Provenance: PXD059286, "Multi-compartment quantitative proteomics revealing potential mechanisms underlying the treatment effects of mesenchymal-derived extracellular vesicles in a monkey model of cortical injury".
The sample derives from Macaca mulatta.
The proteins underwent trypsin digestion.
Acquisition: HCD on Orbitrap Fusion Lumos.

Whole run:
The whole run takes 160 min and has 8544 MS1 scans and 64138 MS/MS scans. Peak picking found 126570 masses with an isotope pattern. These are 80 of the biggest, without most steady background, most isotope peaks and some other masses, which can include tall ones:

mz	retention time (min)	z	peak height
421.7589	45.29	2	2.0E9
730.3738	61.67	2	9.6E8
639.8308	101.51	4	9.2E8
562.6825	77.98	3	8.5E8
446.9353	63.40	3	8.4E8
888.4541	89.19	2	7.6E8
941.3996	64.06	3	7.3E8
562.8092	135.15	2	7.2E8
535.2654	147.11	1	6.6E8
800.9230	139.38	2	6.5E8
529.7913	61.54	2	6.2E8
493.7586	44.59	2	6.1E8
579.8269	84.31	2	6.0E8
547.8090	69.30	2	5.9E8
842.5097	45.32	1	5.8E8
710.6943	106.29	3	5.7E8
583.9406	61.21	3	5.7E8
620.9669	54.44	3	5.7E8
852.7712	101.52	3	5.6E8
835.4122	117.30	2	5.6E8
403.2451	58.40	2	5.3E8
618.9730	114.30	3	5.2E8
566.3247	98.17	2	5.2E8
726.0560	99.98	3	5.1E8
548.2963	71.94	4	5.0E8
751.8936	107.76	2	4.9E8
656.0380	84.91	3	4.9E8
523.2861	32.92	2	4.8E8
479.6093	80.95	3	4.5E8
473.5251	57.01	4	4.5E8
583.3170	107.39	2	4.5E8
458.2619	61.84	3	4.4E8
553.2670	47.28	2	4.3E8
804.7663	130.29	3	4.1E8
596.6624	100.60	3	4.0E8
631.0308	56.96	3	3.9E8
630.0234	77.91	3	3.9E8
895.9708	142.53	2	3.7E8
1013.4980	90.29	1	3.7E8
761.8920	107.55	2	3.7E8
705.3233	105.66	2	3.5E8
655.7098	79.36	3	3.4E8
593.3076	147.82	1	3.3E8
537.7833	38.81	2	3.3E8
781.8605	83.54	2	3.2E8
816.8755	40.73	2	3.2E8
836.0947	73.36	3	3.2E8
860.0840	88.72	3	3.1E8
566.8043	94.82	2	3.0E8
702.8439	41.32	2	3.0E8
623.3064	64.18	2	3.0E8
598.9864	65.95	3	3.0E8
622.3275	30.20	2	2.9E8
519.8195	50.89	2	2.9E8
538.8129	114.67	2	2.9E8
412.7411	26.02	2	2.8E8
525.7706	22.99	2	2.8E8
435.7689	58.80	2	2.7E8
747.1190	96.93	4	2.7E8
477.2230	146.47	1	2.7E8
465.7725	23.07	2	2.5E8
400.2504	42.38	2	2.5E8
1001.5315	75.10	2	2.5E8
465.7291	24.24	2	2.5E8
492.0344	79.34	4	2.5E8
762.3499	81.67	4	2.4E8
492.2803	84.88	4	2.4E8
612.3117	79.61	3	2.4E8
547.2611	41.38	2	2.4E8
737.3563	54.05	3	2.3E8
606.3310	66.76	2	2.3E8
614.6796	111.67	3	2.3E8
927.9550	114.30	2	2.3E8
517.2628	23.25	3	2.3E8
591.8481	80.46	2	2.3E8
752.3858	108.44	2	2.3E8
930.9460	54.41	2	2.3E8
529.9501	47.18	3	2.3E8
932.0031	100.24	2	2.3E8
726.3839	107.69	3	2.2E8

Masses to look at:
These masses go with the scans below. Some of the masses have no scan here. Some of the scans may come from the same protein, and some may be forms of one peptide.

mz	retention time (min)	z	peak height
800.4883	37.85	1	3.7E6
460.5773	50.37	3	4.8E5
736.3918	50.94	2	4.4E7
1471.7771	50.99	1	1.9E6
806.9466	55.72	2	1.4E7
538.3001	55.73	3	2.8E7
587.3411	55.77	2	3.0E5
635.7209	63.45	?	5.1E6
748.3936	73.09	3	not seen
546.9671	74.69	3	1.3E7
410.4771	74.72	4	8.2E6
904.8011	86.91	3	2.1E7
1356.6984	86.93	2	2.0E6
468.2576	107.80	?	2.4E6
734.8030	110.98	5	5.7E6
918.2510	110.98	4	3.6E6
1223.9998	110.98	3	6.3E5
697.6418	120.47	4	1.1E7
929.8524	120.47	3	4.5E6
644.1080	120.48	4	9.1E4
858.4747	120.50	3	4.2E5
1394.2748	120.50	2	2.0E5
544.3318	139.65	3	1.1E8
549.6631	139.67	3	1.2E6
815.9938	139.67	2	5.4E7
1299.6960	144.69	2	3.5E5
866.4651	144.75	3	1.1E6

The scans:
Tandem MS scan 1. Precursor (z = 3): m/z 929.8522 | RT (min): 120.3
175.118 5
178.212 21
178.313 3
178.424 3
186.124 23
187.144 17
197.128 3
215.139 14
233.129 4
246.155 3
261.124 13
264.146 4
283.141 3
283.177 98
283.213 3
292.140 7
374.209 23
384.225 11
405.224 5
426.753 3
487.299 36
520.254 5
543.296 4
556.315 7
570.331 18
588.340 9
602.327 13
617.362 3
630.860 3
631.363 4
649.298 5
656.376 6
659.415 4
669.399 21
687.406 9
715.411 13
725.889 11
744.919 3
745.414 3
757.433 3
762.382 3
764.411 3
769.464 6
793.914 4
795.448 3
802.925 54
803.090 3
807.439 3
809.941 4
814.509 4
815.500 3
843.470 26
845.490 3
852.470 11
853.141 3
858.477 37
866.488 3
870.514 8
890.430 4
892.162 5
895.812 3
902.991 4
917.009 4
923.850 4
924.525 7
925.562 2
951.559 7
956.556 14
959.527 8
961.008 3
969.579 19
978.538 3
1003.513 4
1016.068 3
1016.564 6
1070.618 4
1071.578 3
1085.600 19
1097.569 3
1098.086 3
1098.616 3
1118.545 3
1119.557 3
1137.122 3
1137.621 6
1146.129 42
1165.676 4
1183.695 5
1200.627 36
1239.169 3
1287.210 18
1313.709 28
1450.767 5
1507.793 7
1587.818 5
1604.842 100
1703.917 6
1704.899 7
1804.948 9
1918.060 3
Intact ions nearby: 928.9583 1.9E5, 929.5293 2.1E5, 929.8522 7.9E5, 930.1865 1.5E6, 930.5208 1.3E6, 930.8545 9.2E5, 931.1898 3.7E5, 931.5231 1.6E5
Potential peptides:
* ITPGKPYILTVPGHLDEIQLDIQAR [confident]
From: Complement C4-B preproprotein (C4B, H9YW54)
Matched peaks: 175.118 is y1, 246.155 is y2, 487.299 is y4, 602.327 is y5, 715.411 is y6, 843.470 is y7, 956.556 is y8, 1085.600 is y9, 543.296 is y9++, 1200.627 is y10, 1313.709 is y11, 1450.767 is y12, 725.889 is y12++, 1507.793 is y13, 1604.842 is y14, 802.925 is y14++, 1703.917 is y15, 852.470 is y15++, 1804.948 is y16, 902.991 is y16++, 1918.060 is y17, 959.527 is y17++, 1016.068 is y18++, 1146.129 is y20++, 1287.210 is y23++, 858.477 is y23+++, 892.162 is y24+++, 215.139 is b2, 757.433 is b7, 870.514 is b8, 669.399 is b13++, 1587.818 is y14-NH3, 793.914 is y14-H2O++, 1137.122 is y20-H2O++, 1137.621 is y20-NH3++, 197.128 is b2-H2O, 426.753 is b8-H2O++, 187.144 is a2, 923.850 is precursor-H2O+++, 186.124 is int GK, 233.129 is int PY-CO, 261.124 is int PY, 283.177 is int PGK, 292.140 is int PGH, 374.209 is int PYI, 384.225 is int TPGK, 405.224 is int PGHL, 520.254 is int PGHLD, 588.340 is int PYILT, 649.298 is int PGHLDE, 656.376 is int PGKPYI, 687.406 is int PYILTV, 1016.564 is y18++ M+1

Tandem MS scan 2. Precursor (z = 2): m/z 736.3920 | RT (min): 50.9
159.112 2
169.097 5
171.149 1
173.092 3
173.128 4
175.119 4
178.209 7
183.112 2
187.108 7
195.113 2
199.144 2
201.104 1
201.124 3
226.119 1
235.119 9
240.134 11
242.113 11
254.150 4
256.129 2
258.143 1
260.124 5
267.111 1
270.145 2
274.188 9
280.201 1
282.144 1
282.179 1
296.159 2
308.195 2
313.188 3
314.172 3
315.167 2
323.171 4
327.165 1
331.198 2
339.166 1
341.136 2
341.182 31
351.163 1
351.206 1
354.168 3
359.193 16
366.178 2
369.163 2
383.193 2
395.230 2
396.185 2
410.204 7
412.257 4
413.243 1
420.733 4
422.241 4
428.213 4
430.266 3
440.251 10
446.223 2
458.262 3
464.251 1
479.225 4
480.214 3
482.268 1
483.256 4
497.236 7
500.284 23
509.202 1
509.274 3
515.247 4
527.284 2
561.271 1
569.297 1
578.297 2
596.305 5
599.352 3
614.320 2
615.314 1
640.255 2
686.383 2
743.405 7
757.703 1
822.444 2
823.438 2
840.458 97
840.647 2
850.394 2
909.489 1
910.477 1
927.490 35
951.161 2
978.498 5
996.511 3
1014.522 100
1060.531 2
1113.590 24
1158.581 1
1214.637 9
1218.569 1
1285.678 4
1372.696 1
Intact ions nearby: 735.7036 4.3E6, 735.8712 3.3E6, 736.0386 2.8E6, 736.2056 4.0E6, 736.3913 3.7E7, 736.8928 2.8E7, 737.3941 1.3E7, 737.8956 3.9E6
Potential peptides:
* VSATVSSPGSVPEVR [confident]
From: Complement C4-B preproprotein (C4B, H9YW54)
Matched peaks: 175.119 is y1, 274.188 is y2, 500.284 is y4, 599.352 is y5, 686.383 is y6, 743.405 is y7, 840.458 is y8, 420.733 is y8++, 927.490 is y9, 464.251 is y9++, 1014.522 is y10, 1113.590 is y11, 1214.637 is y12, 1285.678 is y13, 1372.696 is y14, 187.108 is b2, 258.143 is b3, 359.193 is b4, 458.262 is b5, 482.268 is y4-H2O, 483.256 is y4-NH3, 822.444 is y8-H2O, 823.438 is y8-NH3, 996.511 is y10-H2O, 169.097 is b2-H2O, 240.134 is b3-H2O, 341.182 is b4-H2O, 440.251 is b5-H2O, 527.284 is b6-H2O, 614.320 is b7-H2O, 159.112 is a2, 331.198 is a4, 430.266 is a5, 173.092 is int AT, 173.128 is int TV-CO, 183.112 is int TV-H2O, 201.124 is int TV, 242.113 is int SPG, 260.124 is int SAT

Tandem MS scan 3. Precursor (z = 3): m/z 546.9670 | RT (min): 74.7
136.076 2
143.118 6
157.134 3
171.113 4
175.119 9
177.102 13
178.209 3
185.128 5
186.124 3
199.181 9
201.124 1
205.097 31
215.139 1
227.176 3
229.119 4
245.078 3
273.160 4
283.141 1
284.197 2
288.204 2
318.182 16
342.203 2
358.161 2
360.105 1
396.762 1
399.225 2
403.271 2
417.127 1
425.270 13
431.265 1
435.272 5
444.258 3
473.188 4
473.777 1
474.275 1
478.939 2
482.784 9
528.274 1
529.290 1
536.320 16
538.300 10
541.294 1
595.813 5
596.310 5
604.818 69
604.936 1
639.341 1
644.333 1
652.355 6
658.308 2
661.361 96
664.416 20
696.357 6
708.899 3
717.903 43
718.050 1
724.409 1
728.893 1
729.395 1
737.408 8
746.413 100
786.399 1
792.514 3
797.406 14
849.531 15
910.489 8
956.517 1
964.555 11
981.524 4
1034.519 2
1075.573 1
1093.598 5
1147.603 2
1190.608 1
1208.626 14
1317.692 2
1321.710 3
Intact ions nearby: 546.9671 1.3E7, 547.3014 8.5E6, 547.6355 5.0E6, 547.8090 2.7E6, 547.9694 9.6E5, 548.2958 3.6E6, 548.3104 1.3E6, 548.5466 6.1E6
Potential peptides:
* FGLLDEDGKKTFLR [confident]
From: Complement C4-B preproprotein (C4B, H9YW54)
Matched peaks: 175.119 is y1, 288.204 is y2, 435.272 is y3, 536.320 is y4, 664.416 is y5, 792.514 is y6, 396.762 is y6++, 849.531 is y7, 425.270 is y7++, 964.555 is y8, 482.784 is y8++, 1093.598 is y9, 1208.626 is y10, 604.818 is y10++, 1321.710 is y11, 661.361 is y11++, 717.903 is y12++, 478.939 is y12+++, 746.413 is y13++, 205.097 is b2, 318.182 is b3, 431.265 is b4, 473.777 is y8-H2O++, 474.275 is y8-NH3++, 538.300 is y9-H2O++, 1190.608 is y10-H2O, 595.813 is y10-H2O++, 596.310 is y10-NH3++, 652.355 is y11-H2O++, 708.899 is y12-H2O++, 737.408 is y13-H2O++, 177.102 is a2, 403.271 is a4, 541.294 is precursor-NH3+++, 143.118 is int GL-CO, 171.113 is int GL, 186.124 is int GK, 199.181 is int LL-CO, 201.124 is int LD-CO, 227.176 is int LL, 229.119 is int LD, 245.078 is int DE, 284.197 is int GLL, 342.203 is int LLD, 358.161 is int LDE, 360.105 is int DED, 399.225 is int GLLD, 417.127 is int DEDG, 473.188 is int LDED

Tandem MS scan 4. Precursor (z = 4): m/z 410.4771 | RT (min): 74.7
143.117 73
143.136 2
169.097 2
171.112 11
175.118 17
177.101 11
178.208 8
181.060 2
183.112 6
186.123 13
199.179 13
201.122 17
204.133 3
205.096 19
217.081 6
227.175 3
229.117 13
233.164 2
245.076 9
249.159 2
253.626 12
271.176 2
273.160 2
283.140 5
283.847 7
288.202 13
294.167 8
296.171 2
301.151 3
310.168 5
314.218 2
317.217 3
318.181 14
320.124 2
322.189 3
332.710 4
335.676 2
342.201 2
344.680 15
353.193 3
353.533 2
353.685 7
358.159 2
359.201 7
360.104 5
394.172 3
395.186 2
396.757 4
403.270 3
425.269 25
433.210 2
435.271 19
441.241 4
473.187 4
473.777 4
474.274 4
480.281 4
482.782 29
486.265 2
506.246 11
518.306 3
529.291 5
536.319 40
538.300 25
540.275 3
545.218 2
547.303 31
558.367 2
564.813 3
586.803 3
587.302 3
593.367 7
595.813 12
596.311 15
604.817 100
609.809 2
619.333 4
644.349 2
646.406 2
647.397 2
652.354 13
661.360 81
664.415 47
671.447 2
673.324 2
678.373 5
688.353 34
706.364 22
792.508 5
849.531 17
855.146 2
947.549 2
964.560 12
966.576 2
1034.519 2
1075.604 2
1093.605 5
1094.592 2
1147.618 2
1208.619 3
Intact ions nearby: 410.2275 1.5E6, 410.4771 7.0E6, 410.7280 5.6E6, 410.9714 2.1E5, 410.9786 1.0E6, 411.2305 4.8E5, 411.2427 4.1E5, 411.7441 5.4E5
The same neutral mass as scan 3, in a different charge state and at about the same time. Shared peaks include scan 3's y7, y7++, y8, y8++, y9, y10, y10++ and y11++.
Potential peptides:
* FGLLDEDGKKTFLR [confident]
From: Complement C4-B preproprotein (C4B, H9YW54)
Matched peaks: 175.118 is y1, 288.202 is y2, 435.271 is y3, 536.319 is y4, 664.415 is y5, 332.710 is y5++, 792.508 is y6, 396.757 is y6++, 849.531 is y7, 425.269 is y7++, 283.847 is y7+++, 964.560 is y8, 482.782 is y8++, 322.189 is y8+++, 1093.605 is y9, 547.303 is y9++, 1208.619 is y10, 604.817 is y10++, 661.360 is y11++, 441.241 is y11+++, 205.096 is b2, 318.181 is b3, 271.176 is y2-NH3, 518.306 is y4-H2O, 646.406 is y5-H2O, 473.777 is y8-H2O++, 474.274 is y8-NH3++, 538.300 is y9-H2O++, 595.813 is y10-H2O++, 652.354 is y11-H2O++, 177.101 is a2, 143.117 is int GL-CO, 171.112 is int GL, 186.123 is int GK, 199.179 is int LL-CO, 217.081 is int DE-CO, 227.175 is int LL, 245.076 is int DE, 301.151 is int DGK, 314.218 is int GKK, 358.159 is int LDE, 360.104 is int DED, 473.187 is int LDED, 596.311 is y10-H2O++ M+1
Likely also present: DLLYIGK [z=2] - 204.133 is y2, 229.117 is b2, 317.217 is y3, 342.201 is b3, 480.281 is y4, 593.367 is y5

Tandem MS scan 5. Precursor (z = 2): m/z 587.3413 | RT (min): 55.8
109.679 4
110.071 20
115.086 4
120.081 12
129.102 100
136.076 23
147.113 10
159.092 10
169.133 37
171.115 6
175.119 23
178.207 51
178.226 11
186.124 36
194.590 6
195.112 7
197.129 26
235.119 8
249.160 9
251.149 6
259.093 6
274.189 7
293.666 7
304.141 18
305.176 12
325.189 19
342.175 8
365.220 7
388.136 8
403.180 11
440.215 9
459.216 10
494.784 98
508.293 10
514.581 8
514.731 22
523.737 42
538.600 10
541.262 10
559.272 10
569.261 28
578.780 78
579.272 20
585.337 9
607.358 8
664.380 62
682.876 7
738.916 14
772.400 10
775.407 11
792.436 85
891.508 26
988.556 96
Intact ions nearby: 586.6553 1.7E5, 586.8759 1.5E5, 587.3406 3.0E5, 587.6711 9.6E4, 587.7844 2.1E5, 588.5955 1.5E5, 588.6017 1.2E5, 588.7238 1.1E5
Potential peptides:
* GKPVQGVAYVR [confident]
From: Complement C4-B preproprotein (C4B, H9YW54)
Matched peaks: 175.119 is y1, 274.189 is y2, 508.293 is y4, 607.358 is y5, 664.380 is y6, 792.436 is y7, 891.508 is y8, 988.556 is y9, 494.784 is y9++, 186.124 is b2, 775.407 is y7-NH3, 365.220 is b4-NH3, 325.189 is b7-NH3++, 169.133 is int PV-CO, 171.115 is int VA, 197.129 is int PV, 136.076 is imm Y

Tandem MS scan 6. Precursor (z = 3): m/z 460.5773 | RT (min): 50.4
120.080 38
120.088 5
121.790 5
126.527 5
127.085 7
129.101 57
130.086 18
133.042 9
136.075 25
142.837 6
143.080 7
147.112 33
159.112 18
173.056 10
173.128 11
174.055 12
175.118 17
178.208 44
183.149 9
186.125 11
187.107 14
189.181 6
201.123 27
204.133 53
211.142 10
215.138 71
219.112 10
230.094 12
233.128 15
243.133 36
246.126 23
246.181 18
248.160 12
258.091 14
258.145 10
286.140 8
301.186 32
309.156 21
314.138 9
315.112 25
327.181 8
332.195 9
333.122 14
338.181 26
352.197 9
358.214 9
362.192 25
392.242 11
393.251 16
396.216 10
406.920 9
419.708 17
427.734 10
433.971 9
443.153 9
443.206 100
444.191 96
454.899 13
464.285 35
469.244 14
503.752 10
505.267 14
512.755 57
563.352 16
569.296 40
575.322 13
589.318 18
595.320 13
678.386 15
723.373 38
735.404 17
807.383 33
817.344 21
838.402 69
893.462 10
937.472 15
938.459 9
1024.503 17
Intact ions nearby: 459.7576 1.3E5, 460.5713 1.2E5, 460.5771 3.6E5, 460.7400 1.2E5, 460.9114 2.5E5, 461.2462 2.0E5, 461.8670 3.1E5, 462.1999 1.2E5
Potential peptides:
* LELSVDGAKEYR [confident]
From: Complement C4-B preproprotein (C4B, H9YW54)
Matched peaks: 175.118 is y1, 338.181 is y2, 595.320 is y4, 723.373 is y6, 362.192 is y6++, 838.402 is y7, 419.708 is y7++, 937.472 is y8, 469.244 is y8++, 1024.503 is y9, 512.755 is y9++, 569.296 is y10++, 243.133 is b2, 503.752 is y9-H2O++, 215.138 is a2, 454.899 is precursor-NH3+++, 136.075 is imm Y

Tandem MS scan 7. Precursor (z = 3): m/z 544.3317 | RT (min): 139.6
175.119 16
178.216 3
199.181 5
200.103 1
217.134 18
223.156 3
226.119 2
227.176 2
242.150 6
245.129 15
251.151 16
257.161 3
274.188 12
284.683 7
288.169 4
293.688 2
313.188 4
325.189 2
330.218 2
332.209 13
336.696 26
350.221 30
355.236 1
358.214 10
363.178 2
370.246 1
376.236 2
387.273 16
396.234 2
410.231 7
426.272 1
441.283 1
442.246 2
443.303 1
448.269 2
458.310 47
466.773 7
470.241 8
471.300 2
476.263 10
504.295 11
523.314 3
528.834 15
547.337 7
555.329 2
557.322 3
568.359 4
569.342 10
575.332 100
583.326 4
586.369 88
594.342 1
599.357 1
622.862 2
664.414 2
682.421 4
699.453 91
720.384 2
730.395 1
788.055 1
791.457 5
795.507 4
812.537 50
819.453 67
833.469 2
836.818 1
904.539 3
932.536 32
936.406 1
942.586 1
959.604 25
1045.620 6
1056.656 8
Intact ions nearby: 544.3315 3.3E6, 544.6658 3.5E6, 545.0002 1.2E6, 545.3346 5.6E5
Potential peptides:
* HLVPGAPFLLQALVR [confident]
From: Complement C4-B preproprotein (C4B, H9YW54)
Matched peaks: 175.119 is y1, 274.188 is y2, 387.273 is y3, 458.310 is y4, 586.369 is y5, 293.688 is y5++, 699.453 is y6, 812.537 is y7, 959.604 is y8, 1056.656 is y9, 528.834 is y9++, 251.151 is b2, 350.221 is b3, 504.295 is b5, 575.332 is b6, 288.169 is b6++, 336.696 is b7++, 819.453 is b8, 410.231 is b8++, 932.536 is b9, 466.773 is b9++, 1045.620 is b10, 523.314 is b10++, 622.862 is b12++, 257.161 is y2-NH3, 370.246 is y3-NH3, 441.283 is y4-NH3, 569.342 is y5-NH3, 682.421 is y6-NH3, 795.507 is y7-NH3, 942.586 is y8-NH3, 332.209 is b3-H2O, 557.322 is b6-H2O, 223.156 is a2, 547.337 is a6, 791.457 is a8, 904.539 is a9, 199.181 is int LL-CO, 200.103 is int QA, 217.134 is int PF-CO, 226.119 is int PGA, 227.176 is int LL, 242.150 is int LQ, 245.129 is int PF, 313.188 is int LQA, 325.189 is int VPGA, 355.236 is int LLQ, 358.214 is int PFL, 426.272 is int LLQA, 470.241 is int PGAPF, 471.300 is int PFLL, 583.326 is int PGAPFL, 599.357 is int PFLLQ

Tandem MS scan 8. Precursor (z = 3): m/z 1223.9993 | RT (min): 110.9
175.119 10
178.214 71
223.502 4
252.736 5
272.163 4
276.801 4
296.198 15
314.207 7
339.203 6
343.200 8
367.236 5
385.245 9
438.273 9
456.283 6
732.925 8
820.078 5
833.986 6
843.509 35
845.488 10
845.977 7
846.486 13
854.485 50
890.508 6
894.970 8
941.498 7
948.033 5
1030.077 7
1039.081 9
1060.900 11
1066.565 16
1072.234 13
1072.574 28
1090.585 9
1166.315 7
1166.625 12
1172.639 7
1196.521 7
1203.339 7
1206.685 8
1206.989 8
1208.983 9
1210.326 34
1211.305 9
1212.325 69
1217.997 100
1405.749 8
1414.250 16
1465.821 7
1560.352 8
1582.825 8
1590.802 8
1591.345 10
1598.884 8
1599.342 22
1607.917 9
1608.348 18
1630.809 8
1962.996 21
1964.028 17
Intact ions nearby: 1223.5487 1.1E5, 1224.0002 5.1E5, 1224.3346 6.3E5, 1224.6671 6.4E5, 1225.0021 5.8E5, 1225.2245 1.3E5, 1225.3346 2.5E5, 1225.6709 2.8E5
Potential peptides:
* LTVAAPPSGGPGFLSIERPDSRPPRVGDTLNLNLR [possible]
From: Complement C4-B preproprotein (C4B, H9YW54), if the peptide is right
Matched peaks: 175.119 is y1, 843.509 is y7, 732.925 is y13++, 854.485 is y15++, 314.207 is b3, 385.245 is b4, 456.283 is b5, 1465.821 is b16, 1414.250 is b28++, 941.498 is y8-NH3, 845.488 is y15-H2O++, 845.977 is y15-NH3++, 1030.077 is y18-NH3++, 1599.342 is y30-NH3++, 296.198 is b3-H2O, 367.236 is b4-H2O, 438.273 is b5-H2O, 1405.749 is b28-NH3++, 1217.997 is precursor-H2O+++, 272.163 is int TVA, 339.203 is int VAAP, 343.200 is int TVAA, 846.486 is y15-NH3++ M+1

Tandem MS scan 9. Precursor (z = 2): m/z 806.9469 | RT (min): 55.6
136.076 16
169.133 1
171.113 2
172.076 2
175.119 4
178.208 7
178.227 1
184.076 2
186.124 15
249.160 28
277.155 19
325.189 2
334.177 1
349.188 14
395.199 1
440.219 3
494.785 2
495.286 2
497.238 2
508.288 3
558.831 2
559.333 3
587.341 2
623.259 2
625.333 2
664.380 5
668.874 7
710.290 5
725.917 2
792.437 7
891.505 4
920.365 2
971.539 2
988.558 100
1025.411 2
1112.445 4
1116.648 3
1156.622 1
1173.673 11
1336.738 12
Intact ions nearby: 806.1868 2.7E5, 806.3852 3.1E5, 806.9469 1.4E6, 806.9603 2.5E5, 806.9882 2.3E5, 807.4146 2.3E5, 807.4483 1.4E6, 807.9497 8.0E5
Compared with scan 5, the neutral mass is about 439.21 Da heavier. Recurring here: that scan's y1, y4, y6, y7, y8, y9 and y9++. Moved by the same mass: that scan's b2 to 625.333 (b5 here).
Potential peptides:
* YIYGKPVQGVAYVR [confident]
From: Complement C4-B preproprotein (C4B, H9YW54)
Matched peaks: 175.119 is y1, 508.288 is y4, 664.380 is y6, 792.437 is y7, 891.505 is y8, 988.558 is y9, 494.785 is y9++, 1116.648 is y10, 558.831 is y10++, 1173.673 is y11, 587.341 is y11++, 1336.738 is y12, 668.874 is y12++, 277.155 is b2, 440.219 is b3, 497.238 is b4, 625.333 is b5, 971.539 is y9-NH3, 249.160 is a2, 171.113 is int VA, 186.124 is int GK, 325.189 is int PVQ, 334.177 is int IYG, 349.188 is int YGK, 136.076 is imm Y, 495.286 is y9++ M+1, 559.333 is y10++ M+1

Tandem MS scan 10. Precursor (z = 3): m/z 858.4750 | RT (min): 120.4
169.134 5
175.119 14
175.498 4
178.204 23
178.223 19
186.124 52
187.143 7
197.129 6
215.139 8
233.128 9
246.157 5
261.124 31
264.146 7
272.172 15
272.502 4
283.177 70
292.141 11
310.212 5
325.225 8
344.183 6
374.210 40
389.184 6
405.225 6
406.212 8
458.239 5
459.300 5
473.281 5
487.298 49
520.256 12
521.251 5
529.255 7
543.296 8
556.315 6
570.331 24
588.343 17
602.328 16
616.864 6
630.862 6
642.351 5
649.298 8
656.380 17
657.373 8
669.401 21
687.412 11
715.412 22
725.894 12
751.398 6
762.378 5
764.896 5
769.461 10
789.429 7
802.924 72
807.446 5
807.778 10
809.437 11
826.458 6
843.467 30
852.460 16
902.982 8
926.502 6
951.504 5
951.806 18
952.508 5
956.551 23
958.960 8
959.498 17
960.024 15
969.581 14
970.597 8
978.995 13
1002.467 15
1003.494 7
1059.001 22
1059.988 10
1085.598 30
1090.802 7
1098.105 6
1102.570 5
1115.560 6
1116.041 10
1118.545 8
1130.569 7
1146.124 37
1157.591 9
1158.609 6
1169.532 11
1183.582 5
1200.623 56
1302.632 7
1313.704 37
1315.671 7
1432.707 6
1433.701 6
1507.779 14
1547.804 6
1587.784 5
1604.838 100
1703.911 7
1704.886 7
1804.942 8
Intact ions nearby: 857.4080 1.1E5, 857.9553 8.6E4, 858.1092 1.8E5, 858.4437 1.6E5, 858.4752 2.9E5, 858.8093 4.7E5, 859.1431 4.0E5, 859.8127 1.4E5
Compared with scan 1, the neutral mass is about 214.13 Da lighter. Shared peaks include that scan's y13, y14, y14++, y15, y15++, y16, y16++ and y20++. Shifted by that mass: that scan's b7 to 543.296 (b5 here), b8 to 656.380 (b6 here).
Potential peptides:
* PGKPYILTVPGHLDEIQLDIQAR [confident]
From: Complement C4-B preproprotein (C4B, H9YW54)
Matched peaks: 175.119 is y1, 246.157 is y2, 374.210 is y3, 487.298 is y4, 602.328 is y5, 715.412 is y6, 843.467 is y7, 956.551 is y8, 1085.598 is y9, 1200.623 is y10, 1313.704 is y11, 725.894 is y12++, 1507.779 is y13, 1604.838 is y14, 802.924 is y14++, 1703.911 is y15, 852.460 is y15++, 1804.942 is y16, 902.982 is y16++, 1146.124 is y20++, 283.177 is b3, 543.296 is b5, 656.380 is b6, 769.461 is b7, 969.581 is b9, 630.862 is b12++, 687.412 is b13++, 809.437 is b15++, 1183.582 is y10-NH3, 169.134 is int VP-CO, 186.124 is int GK, 187.143 is int LT-CO, 197.129 is int VP, 215.139 is int LT, 233.128 is int PY-CO, 261.124 is int PY, 292.141 is int PGH, 405.225 is int PGHL, 520.256 is int PGHLD, 588.343 is int PYILT, 649.298 is int PGHLDE

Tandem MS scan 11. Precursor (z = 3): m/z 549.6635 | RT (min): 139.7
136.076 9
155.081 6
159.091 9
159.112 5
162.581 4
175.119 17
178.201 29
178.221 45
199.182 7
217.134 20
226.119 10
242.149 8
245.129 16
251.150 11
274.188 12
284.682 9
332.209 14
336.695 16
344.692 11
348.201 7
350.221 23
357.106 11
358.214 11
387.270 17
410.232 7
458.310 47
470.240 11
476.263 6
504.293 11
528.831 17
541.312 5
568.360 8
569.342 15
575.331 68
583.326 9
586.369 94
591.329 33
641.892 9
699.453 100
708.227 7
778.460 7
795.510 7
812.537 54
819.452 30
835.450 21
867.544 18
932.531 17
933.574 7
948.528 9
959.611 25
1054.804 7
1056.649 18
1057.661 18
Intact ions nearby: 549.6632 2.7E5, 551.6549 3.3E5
Relative to scan 7, the neutral mass is about 16.00 Da heavier. Recurring here: scan 7's y3, y4, y5, y6, y7, y8, y9 and y9++. Moved by the same mass, divided by the ion's charge: that scan's b6 to 591.329, b7++ to 344.692, b8 to 835.450, b9 to 948.528.
Potential peptides:
* HLVP[+15.9949]GAPFLLQALVR [possible]
From: Complement C4-B preproprotein (C4B, H9YW54), if the peptide is right
Matched peaks: 175.119 is y1, 274.188 is y2, 387.270 is y3, 458.310 is y4, 586.369 is y5, 699.453 is y6, 812.537 is y7, 959.611 is y8, 1056.649 is y9, 528.831 is y9++, 251.150 is b2, 350.221 is b3, 591.329 is b6, 344.692 is b7++, 835.450 is b8, 948.528 is b9, 569.342 is y5-NH3, 795.510 is y7-NH3, 332.209 is b3-H2O, 217.134 is int PF-CO, 226.119 is int GAP, 242.149 is int LQ, 245.129 is int PF, 358.214 is int PFL, 1057.661 is y9 M+1

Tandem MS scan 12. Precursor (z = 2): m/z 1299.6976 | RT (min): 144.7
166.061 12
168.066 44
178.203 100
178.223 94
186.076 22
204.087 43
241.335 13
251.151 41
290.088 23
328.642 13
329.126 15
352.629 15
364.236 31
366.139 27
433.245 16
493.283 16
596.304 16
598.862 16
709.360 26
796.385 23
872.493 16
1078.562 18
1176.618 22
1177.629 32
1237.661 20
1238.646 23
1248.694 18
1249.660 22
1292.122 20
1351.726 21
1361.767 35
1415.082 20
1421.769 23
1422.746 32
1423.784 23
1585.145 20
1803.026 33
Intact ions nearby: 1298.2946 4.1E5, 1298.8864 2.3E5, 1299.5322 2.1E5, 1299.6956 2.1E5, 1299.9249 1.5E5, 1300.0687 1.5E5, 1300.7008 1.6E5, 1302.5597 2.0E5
Potential peptides:
* LHLETDSPALVALGALDTALYAAGSK as its M+1 isotope [probable]
From: Complement C4-B preproprotein (C4B, H9YW54)
Matched peaks: 433.245 is y5, 596.304 is y6, 1237.661 is y13, 1421.769 is y15, 251.151 is b2, 364.236 is b3, 493.283 is b4, 709.360 is b6, 796.385 is b7, 1176.618 is b11, 1177.629 is b11 M+1

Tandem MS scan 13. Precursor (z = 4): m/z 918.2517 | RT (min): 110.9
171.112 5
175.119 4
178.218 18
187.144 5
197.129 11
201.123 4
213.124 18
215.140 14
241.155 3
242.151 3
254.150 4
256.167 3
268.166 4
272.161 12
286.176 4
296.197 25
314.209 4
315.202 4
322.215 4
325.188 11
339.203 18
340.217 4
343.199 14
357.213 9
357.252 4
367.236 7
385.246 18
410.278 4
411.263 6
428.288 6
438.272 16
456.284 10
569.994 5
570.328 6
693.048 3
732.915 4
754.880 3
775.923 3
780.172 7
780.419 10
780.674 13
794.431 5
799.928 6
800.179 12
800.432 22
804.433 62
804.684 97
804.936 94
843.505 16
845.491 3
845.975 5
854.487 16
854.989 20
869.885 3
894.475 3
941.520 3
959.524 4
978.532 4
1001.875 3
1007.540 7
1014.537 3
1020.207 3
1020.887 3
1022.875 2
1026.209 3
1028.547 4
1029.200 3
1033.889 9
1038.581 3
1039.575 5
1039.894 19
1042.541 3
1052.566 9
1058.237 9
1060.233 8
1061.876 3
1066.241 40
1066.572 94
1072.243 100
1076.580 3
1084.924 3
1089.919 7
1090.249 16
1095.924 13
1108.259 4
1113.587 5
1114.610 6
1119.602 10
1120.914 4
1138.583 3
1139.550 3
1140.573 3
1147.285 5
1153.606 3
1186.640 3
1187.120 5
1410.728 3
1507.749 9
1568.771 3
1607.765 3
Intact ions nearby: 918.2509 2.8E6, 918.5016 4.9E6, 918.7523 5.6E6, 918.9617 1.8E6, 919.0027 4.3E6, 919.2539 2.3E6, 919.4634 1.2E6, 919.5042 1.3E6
Potential peptides:
* LTVAAPPSGGPGFLSIERPDSRPPRVGDTLNLNLR [confident]
From: Complement C4-B preproprotein (C4B, H9YW54)
Matched peaks: 175.119 is y1, 843.505 is y7, 732.915 is y13++, 854.487 is y15++, 569.994 is y15+++, 1038.581 is y18++, 959.524 is y26+++, 978.532 is y27+++, 1007.540 is y28+++, 1039.894 is y29+++, 1072.243 is y30+++, 1095.924 is y31+++, 1119.602 is y32+++, 215.140 is b2, 314.209 is b3, 385.246 is b4, 456.284 is b5, 1014.537 is b30+++, 1052.566 is b31+++, 1090.249 is b32+++, 845.975 is y15-NH3++, 197.129 is b2-H2O, 296.197 is b3-H2O, 367.236 is b4-H2O, 438.272 is b5-H2O, 187.144 is a2, 357.252 is a4, 428.288 is a5, 242.151 is int VAA, 254.150 is int TVA-H2O, 272.161 is int TVA, 339.203 is int VAAP, 343.199 is int TVAA, 570.328 is y15+++ M+1, 854.989 is y15++ M+1

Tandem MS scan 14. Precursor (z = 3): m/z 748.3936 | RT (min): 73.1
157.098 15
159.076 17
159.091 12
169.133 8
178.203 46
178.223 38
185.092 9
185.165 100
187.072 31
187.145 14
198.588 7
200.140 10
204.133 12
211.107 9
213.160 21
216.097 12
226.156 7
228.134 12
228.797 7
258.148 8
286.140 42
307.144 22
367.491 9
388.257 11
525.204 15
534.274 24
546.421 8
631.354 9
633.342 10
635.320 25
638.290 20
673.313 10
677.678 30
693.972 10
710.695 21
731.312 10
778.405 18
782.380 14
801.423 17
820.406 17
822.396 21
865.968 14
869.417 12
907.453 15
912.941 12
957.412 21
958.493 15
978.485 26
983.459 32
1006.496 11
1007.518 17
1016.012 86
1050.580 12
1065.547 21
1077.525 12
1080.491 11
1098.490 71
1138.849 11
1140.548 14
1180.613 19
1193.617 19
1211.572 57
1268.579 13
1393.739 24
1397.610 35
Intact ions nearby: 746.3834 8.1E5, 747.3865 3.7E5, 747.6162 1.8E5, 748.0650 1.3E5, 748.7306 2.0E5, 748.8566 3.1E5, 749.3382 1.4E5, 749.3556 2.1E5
Potential peptides:
* LVN[+0.9840]GQSHISLSKAEFQDALGK [confident]
From: Complement C4-B preproprotein (C4B, H9YW54)
Matched peaks: 204.133 is y2, 388.257 is y4, 778.405 is y7, 907.453 is y8, 978.485 is y9, 1193.617 is y11, 1393.739 is y13, 865.968 is y16++, 958.493 is y18++, 1016.012 is y19++, 677.678 is y19+++, 1065.547 is y20++, 710.695 is y20+++, 213.160 is b2, 633.342 is b12++, 1007.518 is y19-NH3++, 185.165 is a2

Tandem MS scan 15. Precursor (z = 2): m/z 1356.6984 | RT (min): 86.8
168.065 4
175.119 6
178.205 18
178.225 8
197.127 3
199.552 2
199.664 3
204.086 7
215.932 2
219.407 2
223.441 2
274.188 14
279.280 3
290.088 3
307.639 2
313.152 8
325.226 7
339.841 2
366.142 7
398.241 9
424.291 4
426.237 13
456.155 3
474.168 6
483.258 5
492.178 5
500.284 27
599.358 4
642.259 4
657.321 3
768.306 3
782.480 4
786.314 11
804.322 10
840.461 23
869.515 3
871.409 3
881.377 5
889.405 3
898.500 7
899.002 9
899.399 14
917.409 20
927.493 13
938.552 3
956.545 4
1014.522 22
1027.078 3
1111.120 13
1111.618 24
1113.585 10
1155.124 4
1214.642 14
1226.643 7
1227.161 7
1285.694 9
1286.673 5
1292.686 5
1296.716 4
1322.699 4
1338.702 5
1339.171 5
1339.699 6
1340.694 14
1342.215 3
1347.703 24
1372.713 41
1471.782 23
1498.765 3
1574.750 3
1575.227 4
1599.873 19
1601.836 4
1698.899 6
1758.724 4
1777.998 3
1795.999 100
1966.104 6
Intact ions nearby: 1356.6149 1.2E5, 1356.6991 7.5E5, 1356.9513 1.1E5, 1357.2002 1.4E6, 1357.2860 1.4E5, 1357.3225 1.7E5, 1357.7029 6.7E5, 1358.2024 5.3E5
Compared with scan 2, this peptide measures about 1240.61 Da heavier. Recurring here: scan 2's y5, y8, y9, y10, y11, y12, y13 and y14. Shifted by that mass: scan 2's b3 to 1498.765 (b16 here), b5 to 1698.899 (b18 here).
Potential peptides:
* EMSGSPASGIPVKVSATVSSPGSVPEVR [confident]
From: Complement C4-B preproprotein (C4B, H9YW54)
Matched peaks: 175.119 is y1, 274.188 is y2, 500.284 is y4, 599.358 is y5, 840.461 is y8, 927.493 is y9, 1014.522 is y10, 1113.585 is y11, 1214.642 is y12, 1285.694 is y13, 1372.713 is y14, 1471.782 is y15, 1599.873 is y16, 1795.999 is y18, 898.500 is y18++, 1966.104 is y20, 1027.078 is y21++, 1111.120 is y23++, 492.178 is b5, 804.322 is b9, 917.409 is b10, 1340.694 is b14, 1498.765 is b16, 1698.899 is b18, 483.258 is y4-NH3, 1777.998 is y18-H2O, 474.168 is b5-H2O, 642.259 is b7-H2O, 786.314 is b9-H2O, 899.399 is b10-H2O, 1322.699 is b14-H2O, 1347.703 is precursor-H2O++, 197.127 is int PV, 313.152 is int GSPA, 325.226 is int PVK, 424.291 is int PVKV, 426.237 is int PASGI, 899.002 is y18++ M+1, 1111.618 is y23++ M+1

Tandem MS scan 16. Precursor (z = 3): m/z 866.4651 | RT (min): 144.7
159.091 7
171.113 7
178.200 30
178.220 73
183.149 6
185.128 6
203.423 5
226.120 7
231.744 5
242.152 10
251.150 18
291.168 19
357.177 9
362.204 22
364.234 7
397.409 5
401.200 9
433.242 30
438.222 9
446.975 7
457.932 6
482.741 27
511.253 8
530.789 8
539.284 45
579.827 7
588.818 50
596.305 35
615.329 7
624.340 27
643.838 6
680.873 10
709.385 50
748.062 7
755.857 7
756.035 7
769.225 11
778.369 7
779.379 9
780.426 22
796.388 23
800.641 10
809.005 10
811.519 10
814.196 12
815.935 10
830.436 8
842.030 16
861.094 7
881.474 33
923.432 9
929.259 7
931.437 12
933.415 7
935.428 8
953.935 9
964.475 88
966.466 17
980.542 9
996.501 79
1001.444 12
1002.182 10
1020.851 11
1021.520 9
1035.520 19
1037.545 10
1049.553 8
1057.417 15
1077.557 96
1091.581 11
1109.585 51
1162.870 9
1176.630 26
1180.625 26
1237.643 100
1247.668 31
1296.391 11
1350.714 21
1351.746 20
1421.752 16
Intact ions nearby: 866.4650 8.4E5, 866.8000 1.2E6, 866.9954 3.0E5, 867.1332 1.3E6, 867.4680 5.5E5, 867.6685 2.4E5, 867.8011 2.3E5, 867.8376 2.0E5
Potential peptides:
* LHLETDSPALVALGALDTALYAAGSK [confident]
From: Complement C4-B preproprotein (C4B, H9YW54)
Matched peaks: 291.168 is y3, 362.204 is y4, 433.242 is y5, 596.305 is y6, 709.385 is y7, 780.426 is y8, 881.474 is y9, 996.501 is y10, 1109.585 is y11, 1180.625 is y12, 1237.643 is y13, 1421.752 is y15, 251.150 is b2, 364.234 is b3, 796.388 is b7, 964.475 is b9, 482.741 is b9++, 1077.557 is b10, 539.284 is b10++, 1176.630 is b11, 588.818 is b11++, 1247.668 is b12, 624.340 is b12++, 680.873 is b13++, 1091.581 is y11-H2O, 778.369 is b7-H2O, 615.329 is b12-H2O++, 171.113 is int VA, 185.128 is int AL, 242.152 is int ALG, 357.177 is int GALD

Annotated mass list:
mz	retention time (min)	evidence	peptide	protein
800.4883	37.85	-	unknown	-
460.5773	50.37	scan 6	LELSVDGAKEYR	C4B
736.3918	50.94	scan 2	VSATVSSPGSVPEVR	C4B
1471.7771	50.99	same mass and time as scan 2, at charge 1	VSATVSSPGSVPEVR	C4B
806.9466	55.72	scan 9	YIYGKPVQGVAYVR	C4B
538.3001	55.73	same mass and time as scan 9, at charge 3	YIYGKPVQGVAYVR	C4B
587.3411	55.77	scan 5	GKPVQGVAYVR	C4B
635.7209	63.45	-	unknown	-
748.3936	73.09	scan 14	LVN[+0.9840]GQSHISLSKAEFQDALGK	C4B
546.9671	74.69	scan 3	FGLLDEDGKKTFLR	C4B
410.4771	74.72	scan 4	FGLLDEDGKKTFLR	C4B
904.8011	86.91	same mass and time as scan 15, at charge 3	EMSGSPASGIPVKVSATVSSPGSVPEVR	C4B
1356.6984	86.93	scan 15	EMSGSPASGIPVKVSATVSSPGSVPEVR	C4B
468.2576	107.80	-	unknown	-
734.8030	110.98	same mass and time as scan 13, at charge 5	LTVAAPPSGGPGFLSIERPDSRPPRVGDTLNLNLR	C4B
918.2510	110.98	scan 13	LTVAAPPSGGPGFLSIERPDSRPPRVGDTLNLNLR	C4B
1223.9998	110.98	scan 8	LTVAAPPSGGPGFLSIERPDSRPPRVGDTLNLNLR (uncertain)	C4B, if the peptide is right
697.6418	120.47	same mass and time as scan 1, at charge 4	ITPGKPYILTVPGHLDEIQLDIQAR	C4B
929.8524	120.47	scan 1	ITPGKPYILTVPGHLDEIQLDIQAR	C4B
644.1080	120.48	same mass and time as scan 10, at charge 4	PGKPYILTVPGHLDEIQLDIQAR	C4B
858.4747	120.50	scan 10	PGKPYILTVPGHLDEIQLDIQAR	C4B
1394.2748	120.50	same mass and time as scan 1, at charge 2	ITPGKPYILTVPGHLDEIQLDIQAR	C4B
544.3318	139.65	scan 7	HLVPGAPFLLQALVR	C4B
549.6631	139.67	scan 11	HLVP[+15.9949]GAPFLLQALVR (uncertain)	C4B, if the peptide is right
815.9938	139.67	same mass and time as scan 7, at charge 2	HLVPGAPFLLQALVR	C4B
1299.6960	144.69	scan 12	LHLETDSPALVALGALDTALYAAGSK as its M+1 isotope	C4B
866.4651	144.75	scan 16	LHLETDSPALVALGALDTALYAAGSK	C4B

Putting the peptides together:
- Scans 1, 2, 3, 4, 5, 6, 7, 9, 10, 12, 13, 14, 15 and 16: 12 peptides of Complement C4-B preproprotein (C4B, H9YW54). These scans cover residues 245-297, 305-325, 377-419, 460-494, 571-582 and 589-614 of its 1744 residues. Scans 8 and 11 may belong here too.